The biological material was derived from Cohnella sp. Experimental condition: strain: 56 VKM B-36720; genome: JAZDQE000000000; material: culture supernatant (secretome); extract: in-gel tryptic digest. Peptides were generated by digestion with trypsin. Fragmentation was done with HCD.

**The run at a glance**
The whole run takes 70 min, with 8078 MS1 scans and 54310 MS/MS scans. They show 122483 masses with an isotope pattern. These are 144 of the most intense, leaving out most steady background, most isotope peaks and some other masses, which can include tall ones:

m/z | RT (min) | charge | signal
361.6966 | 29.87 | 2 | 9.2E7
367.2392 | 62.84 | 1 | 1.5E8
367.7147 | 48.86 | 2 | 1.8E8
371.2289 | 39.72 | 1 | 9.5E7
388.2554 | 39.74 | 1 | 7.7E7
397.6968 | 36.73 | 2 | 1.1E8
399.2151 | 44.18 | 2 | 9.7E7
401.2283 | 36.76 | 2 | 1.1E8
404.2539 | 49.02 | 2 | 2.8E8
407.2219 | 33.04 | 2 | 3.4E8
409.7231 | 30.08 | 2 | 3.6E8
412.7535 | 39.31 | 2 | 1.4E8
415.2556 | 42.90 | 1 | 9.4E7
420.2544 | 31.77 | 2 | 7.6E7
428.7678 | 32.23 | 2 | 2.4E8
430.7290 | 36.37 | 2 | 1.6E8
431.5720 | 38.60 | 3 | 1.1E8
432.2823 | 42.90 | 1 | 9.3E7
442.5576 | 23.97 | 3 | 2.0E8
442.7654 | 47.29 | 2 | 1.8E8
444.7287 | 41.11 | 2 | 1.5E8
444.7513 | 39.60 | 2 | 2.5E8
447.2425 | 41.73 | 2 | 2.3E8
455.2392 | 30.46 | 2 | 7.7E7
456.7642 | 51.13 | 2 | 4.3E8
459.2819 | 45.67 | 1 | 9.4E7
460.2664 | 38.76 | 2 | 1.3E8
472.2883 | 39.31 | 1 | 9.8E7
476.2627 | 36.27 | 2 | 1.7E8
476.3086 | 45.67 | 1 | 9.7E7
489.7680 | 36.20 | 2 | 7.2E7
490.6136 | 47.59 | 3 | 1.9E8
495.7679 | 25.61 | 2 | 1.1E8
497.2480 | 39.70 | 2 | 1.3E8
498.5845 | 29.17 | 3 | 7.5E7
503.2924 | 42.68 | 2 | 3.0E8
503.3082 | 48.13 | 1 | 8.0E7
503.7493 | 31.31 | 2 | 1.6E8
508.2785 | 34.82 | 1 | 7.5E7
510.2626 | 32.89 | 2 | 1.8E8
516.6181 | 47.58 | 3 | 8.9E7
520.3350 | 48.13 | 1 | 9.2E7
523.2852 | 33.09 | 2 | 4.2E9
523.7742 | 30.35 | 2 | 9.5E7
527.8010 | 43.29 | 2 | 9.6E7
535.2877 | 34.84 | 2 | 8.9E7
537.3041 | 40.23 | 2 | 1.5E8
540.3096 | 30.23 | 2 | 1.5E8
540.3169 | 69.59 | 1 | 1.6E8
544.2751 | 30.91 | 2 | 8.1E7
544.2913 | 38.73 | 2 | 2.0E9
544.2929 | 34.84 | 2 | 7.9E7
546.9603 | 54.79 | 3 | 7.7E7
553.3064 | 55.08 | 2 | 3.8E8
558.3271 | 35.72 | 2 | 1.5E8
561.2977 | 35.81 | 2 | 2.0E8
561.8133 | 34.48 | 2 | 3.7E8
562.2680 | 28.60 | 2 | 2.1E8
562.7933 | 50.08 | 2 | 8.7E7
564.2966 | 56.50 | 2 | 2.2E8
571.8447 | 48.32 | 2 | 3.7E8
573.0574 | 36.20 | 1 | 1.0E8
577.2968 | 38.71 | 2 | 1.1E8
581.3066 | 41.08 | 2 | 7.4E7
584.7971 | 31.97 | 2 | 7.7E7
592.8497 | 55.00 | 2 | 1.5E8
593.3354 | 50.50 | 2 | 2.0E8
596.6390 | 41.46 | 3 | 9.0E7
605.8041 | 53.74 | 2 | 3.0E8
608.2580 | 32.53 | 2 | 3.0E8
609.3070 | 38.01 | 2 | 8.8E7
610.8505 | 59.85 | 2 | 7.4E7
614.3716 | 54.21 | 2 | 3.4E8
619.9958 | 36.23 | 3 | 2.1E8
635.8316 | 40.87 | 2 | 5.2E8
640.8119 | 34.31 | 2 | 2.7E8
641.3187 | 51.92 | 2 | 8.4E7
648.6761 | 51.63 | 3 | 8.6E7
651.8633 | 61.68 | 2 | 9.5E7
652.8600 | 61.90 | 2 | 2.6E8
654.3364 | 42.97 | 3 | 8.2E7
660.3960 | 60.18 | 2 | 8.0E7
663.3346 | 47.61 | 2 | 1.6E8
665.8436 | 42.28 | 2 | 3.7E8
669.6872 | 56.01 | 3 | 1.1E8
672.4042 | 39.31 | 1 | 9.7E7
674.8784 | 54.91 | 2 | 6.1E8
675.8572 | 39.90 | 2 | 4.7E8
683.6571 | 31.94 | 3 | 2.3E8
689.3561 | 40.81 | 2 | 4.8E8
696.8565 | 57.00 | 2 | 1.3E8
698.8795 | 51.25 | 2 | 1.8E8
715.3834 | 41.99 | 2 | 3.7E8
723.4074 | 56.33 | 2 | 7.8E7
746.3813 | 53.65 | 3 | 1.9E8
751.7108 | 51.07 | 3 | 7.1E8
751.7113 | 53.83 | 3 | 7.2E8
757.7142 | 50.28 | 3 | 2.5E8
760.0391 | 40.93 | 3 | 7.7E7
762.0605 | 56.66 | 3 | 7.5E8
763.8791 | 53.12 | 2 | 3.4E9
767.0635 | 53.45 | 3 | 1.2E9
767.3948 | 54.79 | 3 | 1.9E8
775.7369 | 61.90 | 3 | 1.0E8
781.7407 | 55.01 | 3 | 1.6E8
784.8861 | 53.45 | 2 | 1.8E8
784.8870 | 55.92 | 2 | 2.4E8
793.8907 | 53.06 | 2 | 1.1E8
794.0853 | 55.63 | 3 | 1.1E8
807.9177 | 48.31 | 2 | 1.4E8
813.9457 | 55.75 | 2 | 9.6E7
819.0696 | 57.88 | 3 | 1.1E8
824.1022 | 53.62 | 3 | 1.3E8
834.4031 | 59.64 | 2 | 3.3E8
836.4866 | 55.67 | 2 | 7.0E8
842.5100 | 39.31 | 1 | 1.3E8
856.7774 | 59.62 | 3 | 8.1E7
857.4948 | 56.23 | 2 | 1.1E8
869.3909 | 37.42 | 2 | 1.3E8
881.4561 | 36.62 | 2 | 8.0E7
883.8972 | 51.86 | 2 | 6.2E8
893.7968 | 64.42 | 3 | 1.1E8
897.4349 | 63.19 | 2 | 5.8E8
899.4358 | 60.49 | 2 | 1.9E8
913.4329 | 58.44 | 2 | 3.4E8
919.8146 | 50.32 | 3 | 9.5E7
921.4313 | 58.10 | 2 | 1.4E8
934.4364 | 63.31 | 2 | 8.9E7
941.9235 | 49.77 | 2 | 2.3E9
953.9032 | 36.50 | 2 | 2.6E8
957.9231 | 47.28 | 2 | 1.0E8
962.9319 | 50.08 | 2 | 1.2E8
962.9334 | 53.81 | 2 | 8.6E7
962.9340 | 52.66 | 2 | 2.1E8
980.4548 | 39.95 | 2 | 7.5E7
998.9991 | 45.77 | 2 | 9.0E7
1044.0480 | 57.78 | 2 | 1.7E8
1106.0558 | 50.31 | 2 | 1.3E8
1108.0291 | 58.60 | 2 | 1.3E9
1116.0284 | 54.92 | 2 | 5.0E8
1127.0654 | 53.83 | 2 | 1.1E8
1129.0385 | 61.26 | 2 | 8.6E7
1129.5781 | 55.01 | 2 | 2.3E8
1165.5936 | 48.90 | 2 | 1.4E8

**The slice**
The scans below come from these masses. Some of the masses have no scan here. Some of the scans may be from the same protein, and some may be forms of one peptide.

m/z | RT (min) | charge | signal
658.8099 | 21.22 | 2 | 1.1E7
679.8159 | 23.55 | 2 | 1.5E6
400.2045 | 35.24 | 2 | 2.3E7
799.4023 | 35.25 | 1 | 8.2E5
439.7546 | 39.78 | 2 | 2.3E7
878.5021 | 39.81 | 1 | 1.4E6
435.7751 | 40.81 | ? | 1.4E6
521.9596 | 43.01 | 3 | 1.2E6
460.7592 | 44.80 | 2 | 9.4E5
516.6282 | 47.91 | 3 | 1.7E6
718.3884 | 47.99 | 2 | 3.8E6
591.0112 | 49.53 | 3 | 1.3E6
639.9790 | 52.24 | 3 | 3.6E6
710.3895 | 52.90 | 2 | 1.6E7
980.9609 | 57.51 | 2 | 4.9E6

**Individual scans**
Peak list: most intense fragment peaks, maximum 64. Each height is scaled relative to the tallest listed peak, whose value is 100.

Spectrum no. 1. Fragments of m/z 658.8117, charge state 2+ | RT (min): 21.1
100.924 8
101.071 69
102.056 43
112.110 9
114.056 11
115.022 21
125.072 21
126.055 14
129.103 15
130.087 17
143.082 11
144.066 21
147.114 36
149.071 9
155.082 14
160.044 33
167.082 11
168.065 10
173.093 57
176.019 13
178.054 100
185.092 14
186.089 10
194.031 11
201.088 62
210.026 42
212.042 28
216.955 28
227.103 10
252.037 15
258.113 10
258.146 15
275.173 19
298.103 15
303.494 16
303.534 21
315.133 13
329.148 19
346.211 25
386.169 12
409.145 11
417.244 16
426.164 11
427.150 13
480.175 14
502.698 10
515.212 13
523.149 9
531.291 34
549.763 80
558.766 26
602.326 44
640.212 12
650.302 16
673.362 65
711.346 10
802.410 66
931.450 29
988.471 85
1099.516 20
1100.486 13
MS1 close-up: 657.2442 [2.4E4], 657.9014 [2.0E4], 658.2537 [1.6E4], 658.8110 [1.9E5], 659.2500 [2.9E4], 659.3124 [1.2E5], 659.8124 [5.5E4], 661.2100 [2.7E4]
Possible identities:
1. AEQGEEAANAAQK [99%]
Source protein: Isocitrate dehydrogenase [NADP] (icd, A0ABT6TD27, Cohnella hashimotonis)
Explained peaks: y1 at 147.114, y2 at 275.173, y3 at 346.211, y4 at 417.244, y5 at 531.291, y6 at 602.326, y7 at 673.362, y8 at 802.410, y9 at 931.450, y10 at 988.471, y11(2+) at 558.766, b2 at 201.088, b3 at 329.148, b4 at 386.169, b5 at 515.212, y1-18 at 129.103, y1-17 at 130.087, y2-17 at 258.146, y11-17 at 1099.516, y11-18(2+) at 549.763, a2 at 173.093, prec-17(2+) at 650.302, int. AA at 143.082, int. QG at 186.089, int. EQG at 315.133, immonium Q at 101.071, immonium E at 102.056

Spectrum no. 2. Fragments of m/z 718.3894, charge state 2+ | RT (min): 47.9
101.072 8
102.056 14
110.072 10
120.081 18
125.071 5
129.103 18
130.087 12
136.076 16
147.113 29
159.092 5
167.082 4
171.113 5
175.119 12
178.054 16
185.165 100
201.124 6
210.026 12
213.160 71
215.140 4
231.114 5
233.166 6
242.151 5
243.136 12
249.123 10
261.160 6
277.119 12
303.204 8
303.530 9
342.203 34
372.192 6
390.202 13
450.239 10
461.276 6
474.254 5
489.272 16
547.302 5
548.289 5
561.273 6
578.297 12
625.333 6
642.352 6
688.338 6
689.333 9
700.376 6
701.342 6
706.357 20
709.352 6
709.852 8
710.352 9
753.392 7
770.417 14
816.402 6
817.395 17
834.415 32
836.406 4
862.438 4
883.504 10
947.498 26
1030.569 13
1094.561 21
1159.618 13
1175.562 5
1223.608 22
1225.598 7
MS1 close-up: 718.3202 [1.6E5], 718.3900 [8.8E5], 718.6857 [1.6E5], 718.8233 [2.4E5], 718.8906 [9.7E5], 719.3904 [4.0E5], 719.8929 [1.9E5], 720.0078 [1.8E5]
Possible identities:
1. VIEFLQQQM[Oxidation]GVK [99%]
Source protein: Isocitrate dehydrogenase [NADP] (icd, A0ABT6TD27, Cohnella hashimotonis)
Explained peaks: y1 at 147.113, y3 at 303.204, y4 at 450.239, y5 at 578.297, y6 at 706.357, y7 at 834.415, y8 at 947.498, y8(2+) at 474.254, y9 at 1094.561, y10 at 1223.608, b2 at 213.160, b3 at 342.203, b4 at 489.272, y1-18 at 129.103, y1-17 at 130.087, y5-17 at 561.273, y6-17 at 689.333, y7-64 at 770.417, y7-17 at 817.395, y8-64 at 883.504, y9-64 at 1030.569, y10-64 at 1159.618, a2 at 185.165, a4 at 461.276, int. IE-28 at 215.140, int. FL-28 at 233.166, int. LQ at 242.151, int. IE at 243.136, int. EF-28 at 249.123, int. FL at 261.160, int. EF at 277.119, int. IEF-18 at 372.192, int. IEF at 390.202, immonium Q at 101.072, immonium E at 102.056, immonium F at 120.081

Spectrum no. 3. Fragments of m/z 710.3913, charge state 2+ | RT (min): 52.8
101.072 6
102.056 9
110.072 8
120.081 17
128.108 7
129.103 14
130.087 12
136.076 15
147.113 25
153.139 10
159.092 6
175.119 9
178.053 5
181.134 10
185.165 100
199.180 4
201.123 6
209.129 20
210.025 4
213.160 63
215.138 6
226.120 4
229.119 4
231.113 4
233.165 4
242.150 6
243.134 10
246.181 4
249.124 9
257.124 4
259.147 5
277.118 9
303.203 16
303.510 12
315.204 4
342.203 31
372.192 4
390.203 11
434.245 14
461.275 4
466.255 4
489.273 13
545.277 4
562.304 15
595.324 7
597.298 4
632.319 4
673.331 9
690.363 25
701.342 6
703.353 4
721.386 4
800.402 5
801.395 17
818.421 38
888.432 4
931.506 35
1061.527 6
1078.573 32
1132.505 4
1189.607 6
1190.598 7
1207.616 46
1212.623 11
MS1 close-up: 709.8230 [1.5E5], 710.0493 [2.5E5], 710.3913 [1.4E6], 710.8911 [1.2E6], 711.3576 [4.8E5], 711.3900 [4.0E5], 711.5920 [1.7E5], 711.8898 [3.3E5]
Compared with scan 2, this peptide measures about 16.00 Da lighter. Shared peaks include that scan's b2, b3, b4, y1 and y3. Shifted by that mass: that scan's y4 to 434.245, y5 to 562.304, y6 to 690.363, y7 to 818.421, y8 to 931.506.
Possible identities:
1. VIEFLQQQMGVK [99%]
Source protein: Isocitrate dehydrogenase [NADP] (icd, A0ABT6TD27, Cohnella hashimotonis)
Explained peaks: y1 at 147.113, y2 at 246.181, y3 at 303.203, y4 at 434.245, y5 at 562.304, y6 at 690.363, y7 at 818.421, y8 at 931.506, y8(2+) at 466.255, y9 at 1078.573, y10 at 1207.616, b2 at 213.160, b3 at 342.203, b4 at 489.273, y1-18 at 129.103, y1-17 at 130.087, y5-17 at 545.277, y6-17 at 673.331, y7-17 at 801.395, y10-18 at 1189.607, y10-17 at 1190.598, a2 at 185.165, a4 at 461.275, int. IE-28 at 215.138, int. LQ at 242.150, int. IE at 243.134, int. EF-28 at 249.124, int. QQ at 257.124, int. EF at 277.118, int. IEF-18 at 372.192, int. IEF at 390.203, immonium Q at 101.072, immonium E at 102.056, immonium F at 120.081

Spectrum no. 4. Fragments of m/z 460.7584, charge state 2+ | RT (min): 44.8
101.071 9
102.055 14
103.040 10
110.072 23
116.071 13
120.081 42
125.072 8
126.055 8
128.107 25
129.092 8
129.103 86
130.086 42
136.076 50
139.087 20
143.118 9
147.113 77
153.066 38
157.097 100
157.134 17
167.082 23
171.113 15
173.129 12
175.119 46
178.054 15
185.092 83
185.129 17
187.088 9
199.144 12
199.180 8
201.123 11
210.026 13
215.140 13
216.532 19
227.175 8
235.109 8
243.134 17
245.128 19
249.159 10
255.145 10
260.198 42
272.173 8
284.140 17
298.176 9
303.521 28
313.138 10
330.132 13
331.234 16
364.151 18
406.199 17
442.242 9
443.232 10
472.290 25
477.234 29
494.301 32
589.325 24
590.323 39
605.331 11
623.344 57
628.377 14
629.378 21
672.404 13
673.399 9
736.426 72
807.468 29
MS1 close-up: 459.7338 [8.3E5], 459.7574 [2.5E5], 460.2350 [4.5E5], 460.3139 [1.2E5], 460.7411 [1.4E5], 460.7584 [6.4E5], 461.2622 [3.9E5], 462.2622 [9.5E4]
Possible identities:
1. [Acetyl]-AAIEYAIK [85%]
Source protein: Isocitrate dehydrogenase [NADP] (icd, A0ABT6TD27, Cohnella hashimotonis)
Explained peaks: y1 at 147.113, y2 at 260.198, y3 at 331.234, y4 at 494.301, y5 at 623.344, y6 at 736.426, y7 at 807.468, b2 at 185.092, b3 at 298.176, y1-18 at 129.103, y1-17 at 130.086, y5-18 at 605.331, b2-18 at 167.082, a2 at 157.097, int. AI-28 at 157.134, int. AI at 185.129, int. IE-28 at 215.140, int. YA at 235.109, int. IE at 243.134, int. EYA at 364.151, int. IEY at 406.199, int. AIEY at 477.234, immonium E at 102.055, immonium Y at 136.076

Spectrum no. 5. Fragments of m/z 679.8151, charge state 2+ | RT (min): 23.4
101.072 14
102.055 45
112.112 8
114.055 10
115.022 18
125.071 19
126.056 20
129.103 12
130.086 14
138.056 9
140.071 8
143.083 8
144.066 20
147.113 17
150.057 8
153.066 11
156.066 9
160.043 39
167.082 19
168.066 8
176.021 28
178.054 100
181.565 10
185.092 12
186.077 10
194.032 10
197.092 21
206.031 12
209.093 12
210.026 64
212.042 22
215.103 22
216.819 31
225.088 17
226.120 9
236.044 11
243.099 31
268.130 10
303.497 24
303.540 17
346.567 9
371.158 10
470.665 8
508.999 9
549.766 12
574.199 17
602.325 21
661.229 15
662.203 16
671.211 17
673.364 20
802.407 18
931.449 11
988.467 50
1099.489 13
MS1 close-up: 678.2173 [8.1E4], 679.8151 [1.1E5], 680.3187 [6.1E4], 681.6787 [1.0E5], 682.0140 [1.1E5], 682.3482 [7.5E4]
Compared with scan 1, the neutral mass is about 42.01 Da heavier. Shared peaks include that scan's y1, y6, y7, y8, y9 and y10. Moved by the same mass: scan 1's b2 to 243.099, b3 to 371.158.
Possible identities:
1. [Acetyl]-AEQGEEAANAAQK [80%]
Source protein: Isocitrate dehydrogenase [NADP] (icd, A0ABT6TD27, Cohnella hashimotonis), if the peptide is right
Explained peaks: y1 at 147.113, y6 at 602.325, y7 at 673.364, y8 at 802.407, y9 at 931.449, y10 at 988.467, b1 at 114.055, b2 at 243.099, b3 at 371.158, y1-18 at 129.103, y1-17 at 130.086, y11-18(2+) at 549.766, b2-18 at 225.088, a2 at 215.103, immonium Q at 101.072, immonium E at 102.055

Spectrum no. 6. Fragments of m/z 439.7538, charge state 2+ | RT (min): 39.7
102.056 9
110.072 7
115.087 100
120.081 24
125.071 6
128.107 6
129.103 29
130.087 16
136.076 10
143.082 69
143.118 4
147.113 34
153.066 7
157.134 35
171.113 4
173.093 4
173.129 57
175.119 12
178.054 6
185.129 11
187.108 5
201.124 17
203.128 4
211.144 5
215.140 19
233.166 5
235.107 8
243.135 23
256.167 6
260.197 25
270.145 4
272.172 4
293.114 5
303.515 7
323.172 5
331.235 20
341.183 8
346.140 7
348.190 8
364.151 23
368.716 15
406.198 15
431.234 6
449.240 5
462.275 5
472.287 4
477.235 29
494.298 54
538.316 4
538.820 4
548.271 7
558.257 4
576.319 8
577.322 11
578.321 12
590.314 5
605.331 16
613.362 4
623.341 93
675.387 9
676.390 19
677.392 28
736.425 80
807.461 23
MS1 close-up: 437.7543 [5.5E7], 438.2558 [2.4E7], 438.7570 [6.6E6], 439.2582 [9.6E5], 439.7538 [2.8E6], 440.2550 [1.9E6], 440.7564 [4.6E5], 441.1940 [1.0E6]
Compared with scan 4, this peptide measures about 42.01 Da lighter. The peaks in common include that scan's y1, y2, y3, y4, y5, y6 and y7. Moved by the same mass: scan 4's b2 to 143.082, b3 to 256.167.
Possible identities:
1. AAIEYAIK [99%]
Source protein: Isocitrate dehydrogenase [NADP] (icd, A0ABT6TD27, Cohnella hashimotonis)
Explained peaks: y1 at 147.113, y2 at 260.197, y3 at 331.235, y4 at 494.298, y5 at 623.341, y6 at 736.425, y6(2+) at 368.716, y7 at 807.461, b2 at 143.082, b3 at 256.167, b5 at 548.271, y1-18 at 129.103, y1-17 at 130.087, y5-18 at 605.331, b2-18 at 125.071, a2 at 115.087, int. AI-28 at 157.134, int. AI at 185.129, int. IE-28 at 215.140, int. YA at 235.107, int. IE at 243.135, int. EY at 293.114, int. EYA-18 at 346.140, int. YAI at 348.190, int. EYA at 364.151, int. IEY at 406.198, int. AIEY at 477.235, immonium E at 102.056, immonium Y at 136.076

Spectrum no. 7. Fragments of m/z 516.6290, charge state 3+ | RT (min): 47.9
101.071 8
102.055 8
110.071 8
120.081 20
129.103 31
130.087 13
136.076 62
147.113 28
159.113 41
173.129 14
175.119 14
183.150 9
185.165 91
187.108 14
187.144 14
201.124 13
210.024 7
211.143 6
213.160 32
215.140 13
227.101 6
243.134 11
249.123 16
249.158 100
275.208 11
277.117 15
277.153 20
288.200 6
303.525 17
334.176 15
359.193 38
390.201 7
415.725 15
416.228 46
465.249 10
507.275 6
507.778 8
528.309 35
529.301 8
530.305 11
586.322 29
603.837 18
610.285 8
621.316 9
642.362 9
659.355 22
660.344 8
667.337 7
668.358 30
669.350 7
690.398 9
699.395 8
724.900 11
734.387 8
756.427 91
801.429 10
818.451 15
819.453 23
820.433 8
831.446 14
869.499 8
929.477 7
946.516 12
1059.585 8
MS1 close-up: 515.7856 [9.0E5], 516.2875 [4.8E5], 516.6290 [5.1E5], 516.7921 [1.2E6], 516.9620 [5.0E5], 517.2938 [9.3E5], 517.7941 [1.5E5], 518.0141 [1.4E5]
Against scan 3, the neutral mass is about 128.10 Da heavier. The peaks in common include that scan's b2 and y1. Shifted by that mass, divided by the ion's charge: scan 3's y5 to 690.398 (y6 here), y6 to 818.451 (y7 here), y7 to 946.516 (y8 here), y8(2+) to 530.305 (y9(2+) here).
Possible identities:
1. VIEFLQQQMGVKK [99%]
Source protein: Isocitrate dehydrogenase [NADP] (icd, A0ABT6TD27, Cohnella hashimotonis)
Explained peaks: y1 at 147.113, y2 at 275.208, y6 at 690.398, y7 at 818.451, y8 at 946.516, y9(2+) at 530.305, y10(2+) at 603.837, y11(2+) at 668.358, y12(2+) at 724.900, b2 at 213.160, y1-18 at 129.103, y1-17 at 130.087, y7-17 at 801.429, y8-17(2+) at 465.249, y11-18(2+) at 659.355, a2 at 185.165, int. IEF at 390.201, immonium Q at 101.071, immonium E at 102.055, immonium F at 120.081

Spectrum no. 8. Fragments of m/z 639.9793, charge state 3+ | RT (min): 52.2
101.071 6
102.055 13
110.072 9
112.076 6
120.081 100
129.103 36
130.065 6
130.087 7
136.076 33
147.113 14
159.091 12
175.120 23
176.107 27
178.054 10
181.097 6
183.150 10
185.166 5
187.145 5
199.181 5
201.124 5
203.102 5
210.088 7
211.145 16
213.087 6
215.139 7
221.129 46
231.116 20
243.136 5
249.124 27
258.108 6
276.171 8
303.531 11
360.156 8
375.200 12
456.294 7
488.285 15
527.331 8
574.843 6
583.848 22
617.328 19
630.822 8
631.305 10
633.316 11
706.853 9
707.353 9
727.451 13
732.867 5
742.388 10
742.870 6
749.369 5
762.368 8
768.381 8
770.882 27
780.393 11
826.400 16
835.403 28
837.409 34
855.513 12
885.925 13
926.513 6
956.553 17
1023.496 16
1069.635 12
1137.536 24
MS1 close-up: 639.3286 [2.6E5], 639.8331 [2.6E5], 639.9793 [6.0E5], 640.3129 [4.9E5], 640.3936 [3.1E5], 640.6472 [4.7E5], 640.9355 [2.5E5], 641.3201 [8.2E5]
Possible identities:
1. FTEGAFKNWGYELAER [99%]
Source protein: Isocitrate dehydrogenase [NADP] (icd, A0ABT6TD27, Cohnella hashimotonis)
Explained peaks: y1 at 175.120, y3 at 375.200, y4 at 488.285, y5 at 617.328, y6 at 780.393, y7 at 837.409, y8 at 1023.496, y9 at 1137.536, y10(2+) at 633.316, y11(2+) at 706.853, y13(2+) at 770.882, y14(2+) at 835.403, y15(2+) at 885.925, b2 at 249.124, y14-18(2+) at 826.400, b2-18 at 231.116, b3-18 at 360.156, a2 at 221.129, int. EL-28 at 215.139, int. EL at 243.136, int. EGA at 258.108, int. FK at 276.171, immonium E at 102.055, immonium F at 120.081, immonium Y at 136.076, immonium W at 159.091, y11(2+) iso1 at 707.353

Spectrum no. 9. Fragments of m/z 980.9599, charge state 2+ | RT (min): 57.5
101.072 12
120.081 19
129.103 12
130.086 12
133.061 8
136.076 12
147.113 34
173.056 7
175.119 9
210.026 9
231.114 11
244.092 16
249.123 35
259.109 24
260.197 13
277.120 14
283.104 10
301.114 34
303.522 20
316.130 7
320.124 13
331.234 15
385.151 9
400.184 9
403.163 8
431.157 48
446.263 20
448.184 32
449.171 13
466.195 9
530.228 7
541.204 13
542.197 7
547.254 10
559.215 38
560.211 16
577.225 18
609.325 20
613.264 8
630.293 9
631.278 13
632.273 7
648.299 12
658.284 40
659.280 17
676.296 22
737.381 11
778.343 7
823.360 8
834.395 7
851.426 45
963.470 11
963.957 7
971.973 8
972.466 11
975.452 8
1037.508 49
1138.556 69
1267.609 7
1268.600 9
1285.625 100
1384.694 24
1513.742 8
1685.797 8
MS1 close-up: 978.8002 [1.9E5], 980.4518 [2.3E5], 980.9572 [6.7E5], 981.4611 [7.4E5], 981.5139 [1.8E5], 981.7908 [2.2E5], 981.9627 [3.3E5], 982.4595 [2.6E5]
Possible identities:
1. EFGDQVFTWNQYDAIK [99%]
Source protein: Isocitrate dehydrogenase [NADP] (icd, A0ABT6TD27, Cohnella hashimotonis)
Explained peaks: y1 at 147.113, y2 at 260.197, y3 at 331.234, y4 at 446.263, y5 at 609.325, y6 at 737.381, y7 at 851.426, y8 at 1037.508, y9 at 1138.556, y10 at 1285.625, y11 at 1384.694, b2 at 277.120, b4 at 449.171, b5 at 577.225, b6 at 676.296, b7 at 823.360, y1-18 at 129.103, y1-17 at 130.086, y7-17 at 834.395, y10-18 at 1267.609, y10-17 at 1268.600, b2-18 at 259.109, b3-18 at 316.130, b4-18 at 431.157, b5-18 at 559.215, b6-18 at 658.284, a2 at 249.123, a6 at 648.299, int. GD at 173.056, int. DQ at 244.092, int. GDQ at 301.114, int. FGD at 320.124, int. GDQV at 400.184, int. FGDQ at 448.184, immonium Q at 101.072, immonium F at 120.081, immonium Y at 136.076

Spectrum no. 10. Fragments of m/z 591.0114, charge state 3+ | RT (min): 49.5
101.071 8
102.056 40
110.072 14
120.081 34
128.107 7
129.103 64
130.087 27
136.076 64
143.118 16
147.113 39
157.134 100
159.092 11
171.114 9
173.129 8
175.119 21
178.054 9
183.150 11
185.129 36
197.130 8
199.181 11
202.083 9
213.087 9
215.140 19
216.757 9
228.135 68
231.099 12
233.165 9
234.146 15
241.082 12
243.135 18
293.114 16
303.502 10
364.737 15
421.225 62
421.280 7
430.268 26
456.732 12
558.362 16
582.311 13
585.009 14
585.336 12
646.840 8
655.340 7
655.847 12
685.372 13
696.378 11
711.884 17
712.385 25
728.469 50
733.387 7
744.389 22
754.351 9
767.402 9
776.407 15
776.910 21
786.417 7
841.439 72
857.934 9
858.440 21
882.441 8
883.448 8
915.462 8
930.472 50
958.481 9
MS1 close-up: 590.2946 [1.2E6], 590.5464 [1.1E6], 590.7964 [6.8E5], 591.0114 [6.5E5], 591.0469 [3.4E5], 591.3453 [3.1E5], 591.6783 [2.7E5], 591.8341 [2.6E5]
Possible identities:
1. [Acetyl]-IRFPETSGIGIKPVSK [50%]
Source protein: Isocitrate dehydrogenase [NADP] (icd, A0ABT6TD27, Cohnella hashimotonis), if the peptide is right
Explained peaks: y1 at 147.113, y2 at 234.146, y4 at 430.268, y5 at 558.362, y7 at 728.469, y7(2+) at 364.737, y8(2+) at 421.280, b5 at 685.372, b6 at 786.417, b8 at 930.472, y1-18 at 129.103, y1-17 at 130.087, b8-18(2+) at 456.732, a1 at 128.107, prec-18(3+) at 585.009, prec-17(3+) at 585.336, int. GIG at 228.135, immonium E at 102.056, immonium F at 120.081

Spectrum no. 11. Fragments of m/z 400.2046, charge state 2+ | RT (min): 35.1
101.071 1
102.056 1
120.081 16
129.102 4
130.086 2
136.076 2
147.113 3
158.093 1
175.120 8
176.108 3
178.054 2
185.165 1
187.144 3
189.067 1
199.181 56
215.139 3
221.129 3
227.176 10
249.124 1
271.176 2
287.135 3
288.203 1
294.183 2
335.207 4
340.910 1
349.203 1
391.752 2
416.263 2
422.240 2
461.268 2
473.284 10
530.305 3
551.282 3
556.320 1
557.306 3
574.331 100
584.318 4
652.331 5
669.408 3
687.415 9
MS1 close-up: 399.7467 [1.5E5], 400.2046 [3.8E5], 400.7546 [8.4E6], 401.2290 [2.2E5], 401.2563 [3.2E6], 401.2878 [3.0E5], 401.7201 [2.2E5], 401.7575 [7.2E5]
Possible identities:
1. FTEGAFK [90%]
Source protein: Isocitrate dehydrogenase [NADP] (icd, A0ABT6TD27, Cohnella hashimotonis)
Explained peaks: y1 at 147.113, y2 at 294.183, y4 at 422.240, y5 at 551.282, y6 at 652.331, b2 at 249.124, y1-18 at 129.102, y1-17 at 130.086, a2 at 221.129, immonium E at 102.056, immonium F at 120.081

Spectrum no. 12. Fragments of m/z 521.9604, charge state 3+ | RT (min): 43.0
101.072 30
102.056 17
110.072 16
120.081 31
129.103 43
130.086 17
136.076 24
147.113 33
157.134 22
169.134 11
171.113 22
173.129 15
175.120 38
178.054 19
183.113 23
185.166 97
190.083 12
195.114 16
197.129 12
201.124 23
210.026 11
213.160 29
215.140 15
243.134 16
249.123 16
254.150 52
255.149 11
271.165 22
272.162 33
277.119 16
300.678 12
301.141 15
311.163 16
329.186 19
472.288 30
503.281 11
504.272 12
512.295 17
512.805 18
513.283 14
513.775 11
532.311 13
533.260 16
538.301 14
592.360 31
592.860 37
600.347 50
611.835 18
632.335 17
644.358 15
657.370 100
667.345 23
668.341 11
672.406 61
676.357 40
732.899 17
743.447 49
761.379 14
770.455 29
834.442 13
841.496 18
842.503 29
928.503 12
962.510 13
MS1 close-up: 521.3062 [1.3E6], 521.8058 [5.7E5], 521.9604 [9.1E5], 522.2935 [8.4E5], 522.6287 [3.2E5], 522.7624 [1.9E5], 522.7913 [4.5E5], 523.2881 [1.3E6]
Compared with scan 7, the neutral mass is about 15.99 Da heavier. The peaks in common include scan 7's b2 and y1. Shifted by that mass, divided by the ion's charge: that scan's y8 to 962.510, y9(2+) to 538.301, y10(2+) to 611.835, y11(2+) to 676.357, y12(2+) to 732.899.
Possible identities:
1. VIEFLQQQM[Oxidation]GVKK [99%]
Source protein: Isocitrate dehydrogenase [NADP] (icd, A0ABT6TD27, Cohnella hashimotonis)
Explained peaks: y1 at 147.113, y8 at 962.510, y9(2+) at 538.301, y10(2+) at 611.835, y11(2+) at 676.357, y12(2+) at 732.899, b2 at 213.160, y1-18 at 129.103, y1-17 at 130.086, y11-64(2+) at 644.358, y11-18(2+) at 667.345, a2 at 185.166, immonium Q at 101.072, immonium E at 102.056, immonium F at 120.081
Looks chimeric with: LSALGPGGLTR, 2+, precursor 521.31. Ions: y1 at 175.120, b2 at 201.124, b3 at 272.162, y6 at 600.347, y7 at 657.370, y8 at 770.455, y9 at 841.496

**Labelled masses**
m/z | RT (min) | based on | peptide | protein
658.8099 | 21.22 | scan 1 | AEQGEEAANAAQK | icd
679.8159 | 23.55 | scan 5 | [Acetyl]-AEQGEEAANAAQK (uncertain) | icd, if the peptide is right
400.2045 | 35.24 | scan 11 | FTEGAFK | icd
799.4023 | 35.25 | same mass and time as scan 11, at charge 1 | FTEGAFK | icd
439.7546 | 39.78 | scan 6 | AAIEYAIK | icd
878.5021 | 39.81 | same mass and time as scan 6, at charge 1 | AAIEYAIK | icd
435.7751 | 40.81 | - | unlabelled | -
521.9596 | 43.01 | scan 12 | VIEFLQQQM[Oxidation]GVKK | icd
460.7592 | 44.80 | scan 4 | [Acetyl]-AAIEYAIK | icd
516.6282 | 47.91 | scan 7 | VIEFLQQQMGVKK | icd
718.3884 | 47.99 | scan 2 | VIEFLQQQM[Oxidation]GVK | icd
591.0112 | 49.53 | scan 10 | [Acetyl]-IRFPETSGIGIKPVSK (only a guess) | icd, if the peptide is right
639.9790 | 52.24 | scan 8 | FTEGAFKNWGYELAER | icd
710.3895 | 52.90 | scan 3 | VIEFLQQQMGVK | icd
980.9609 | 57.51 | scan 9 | EFGDQVFTWNQYDAIK | icd

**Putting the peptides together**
- Scans 1, 2, 3, 4, 6, 7, 8, 9, 11 and 12: 7 peptides of Isocitrate dehydrogenase [NADP] (icd, A0ABT6TD27, Cohnella hashimotonis). These scans cover residues 175-187, 212-219 and 236-280 of its 431 residues. Scans 5 and 10 may belong here too.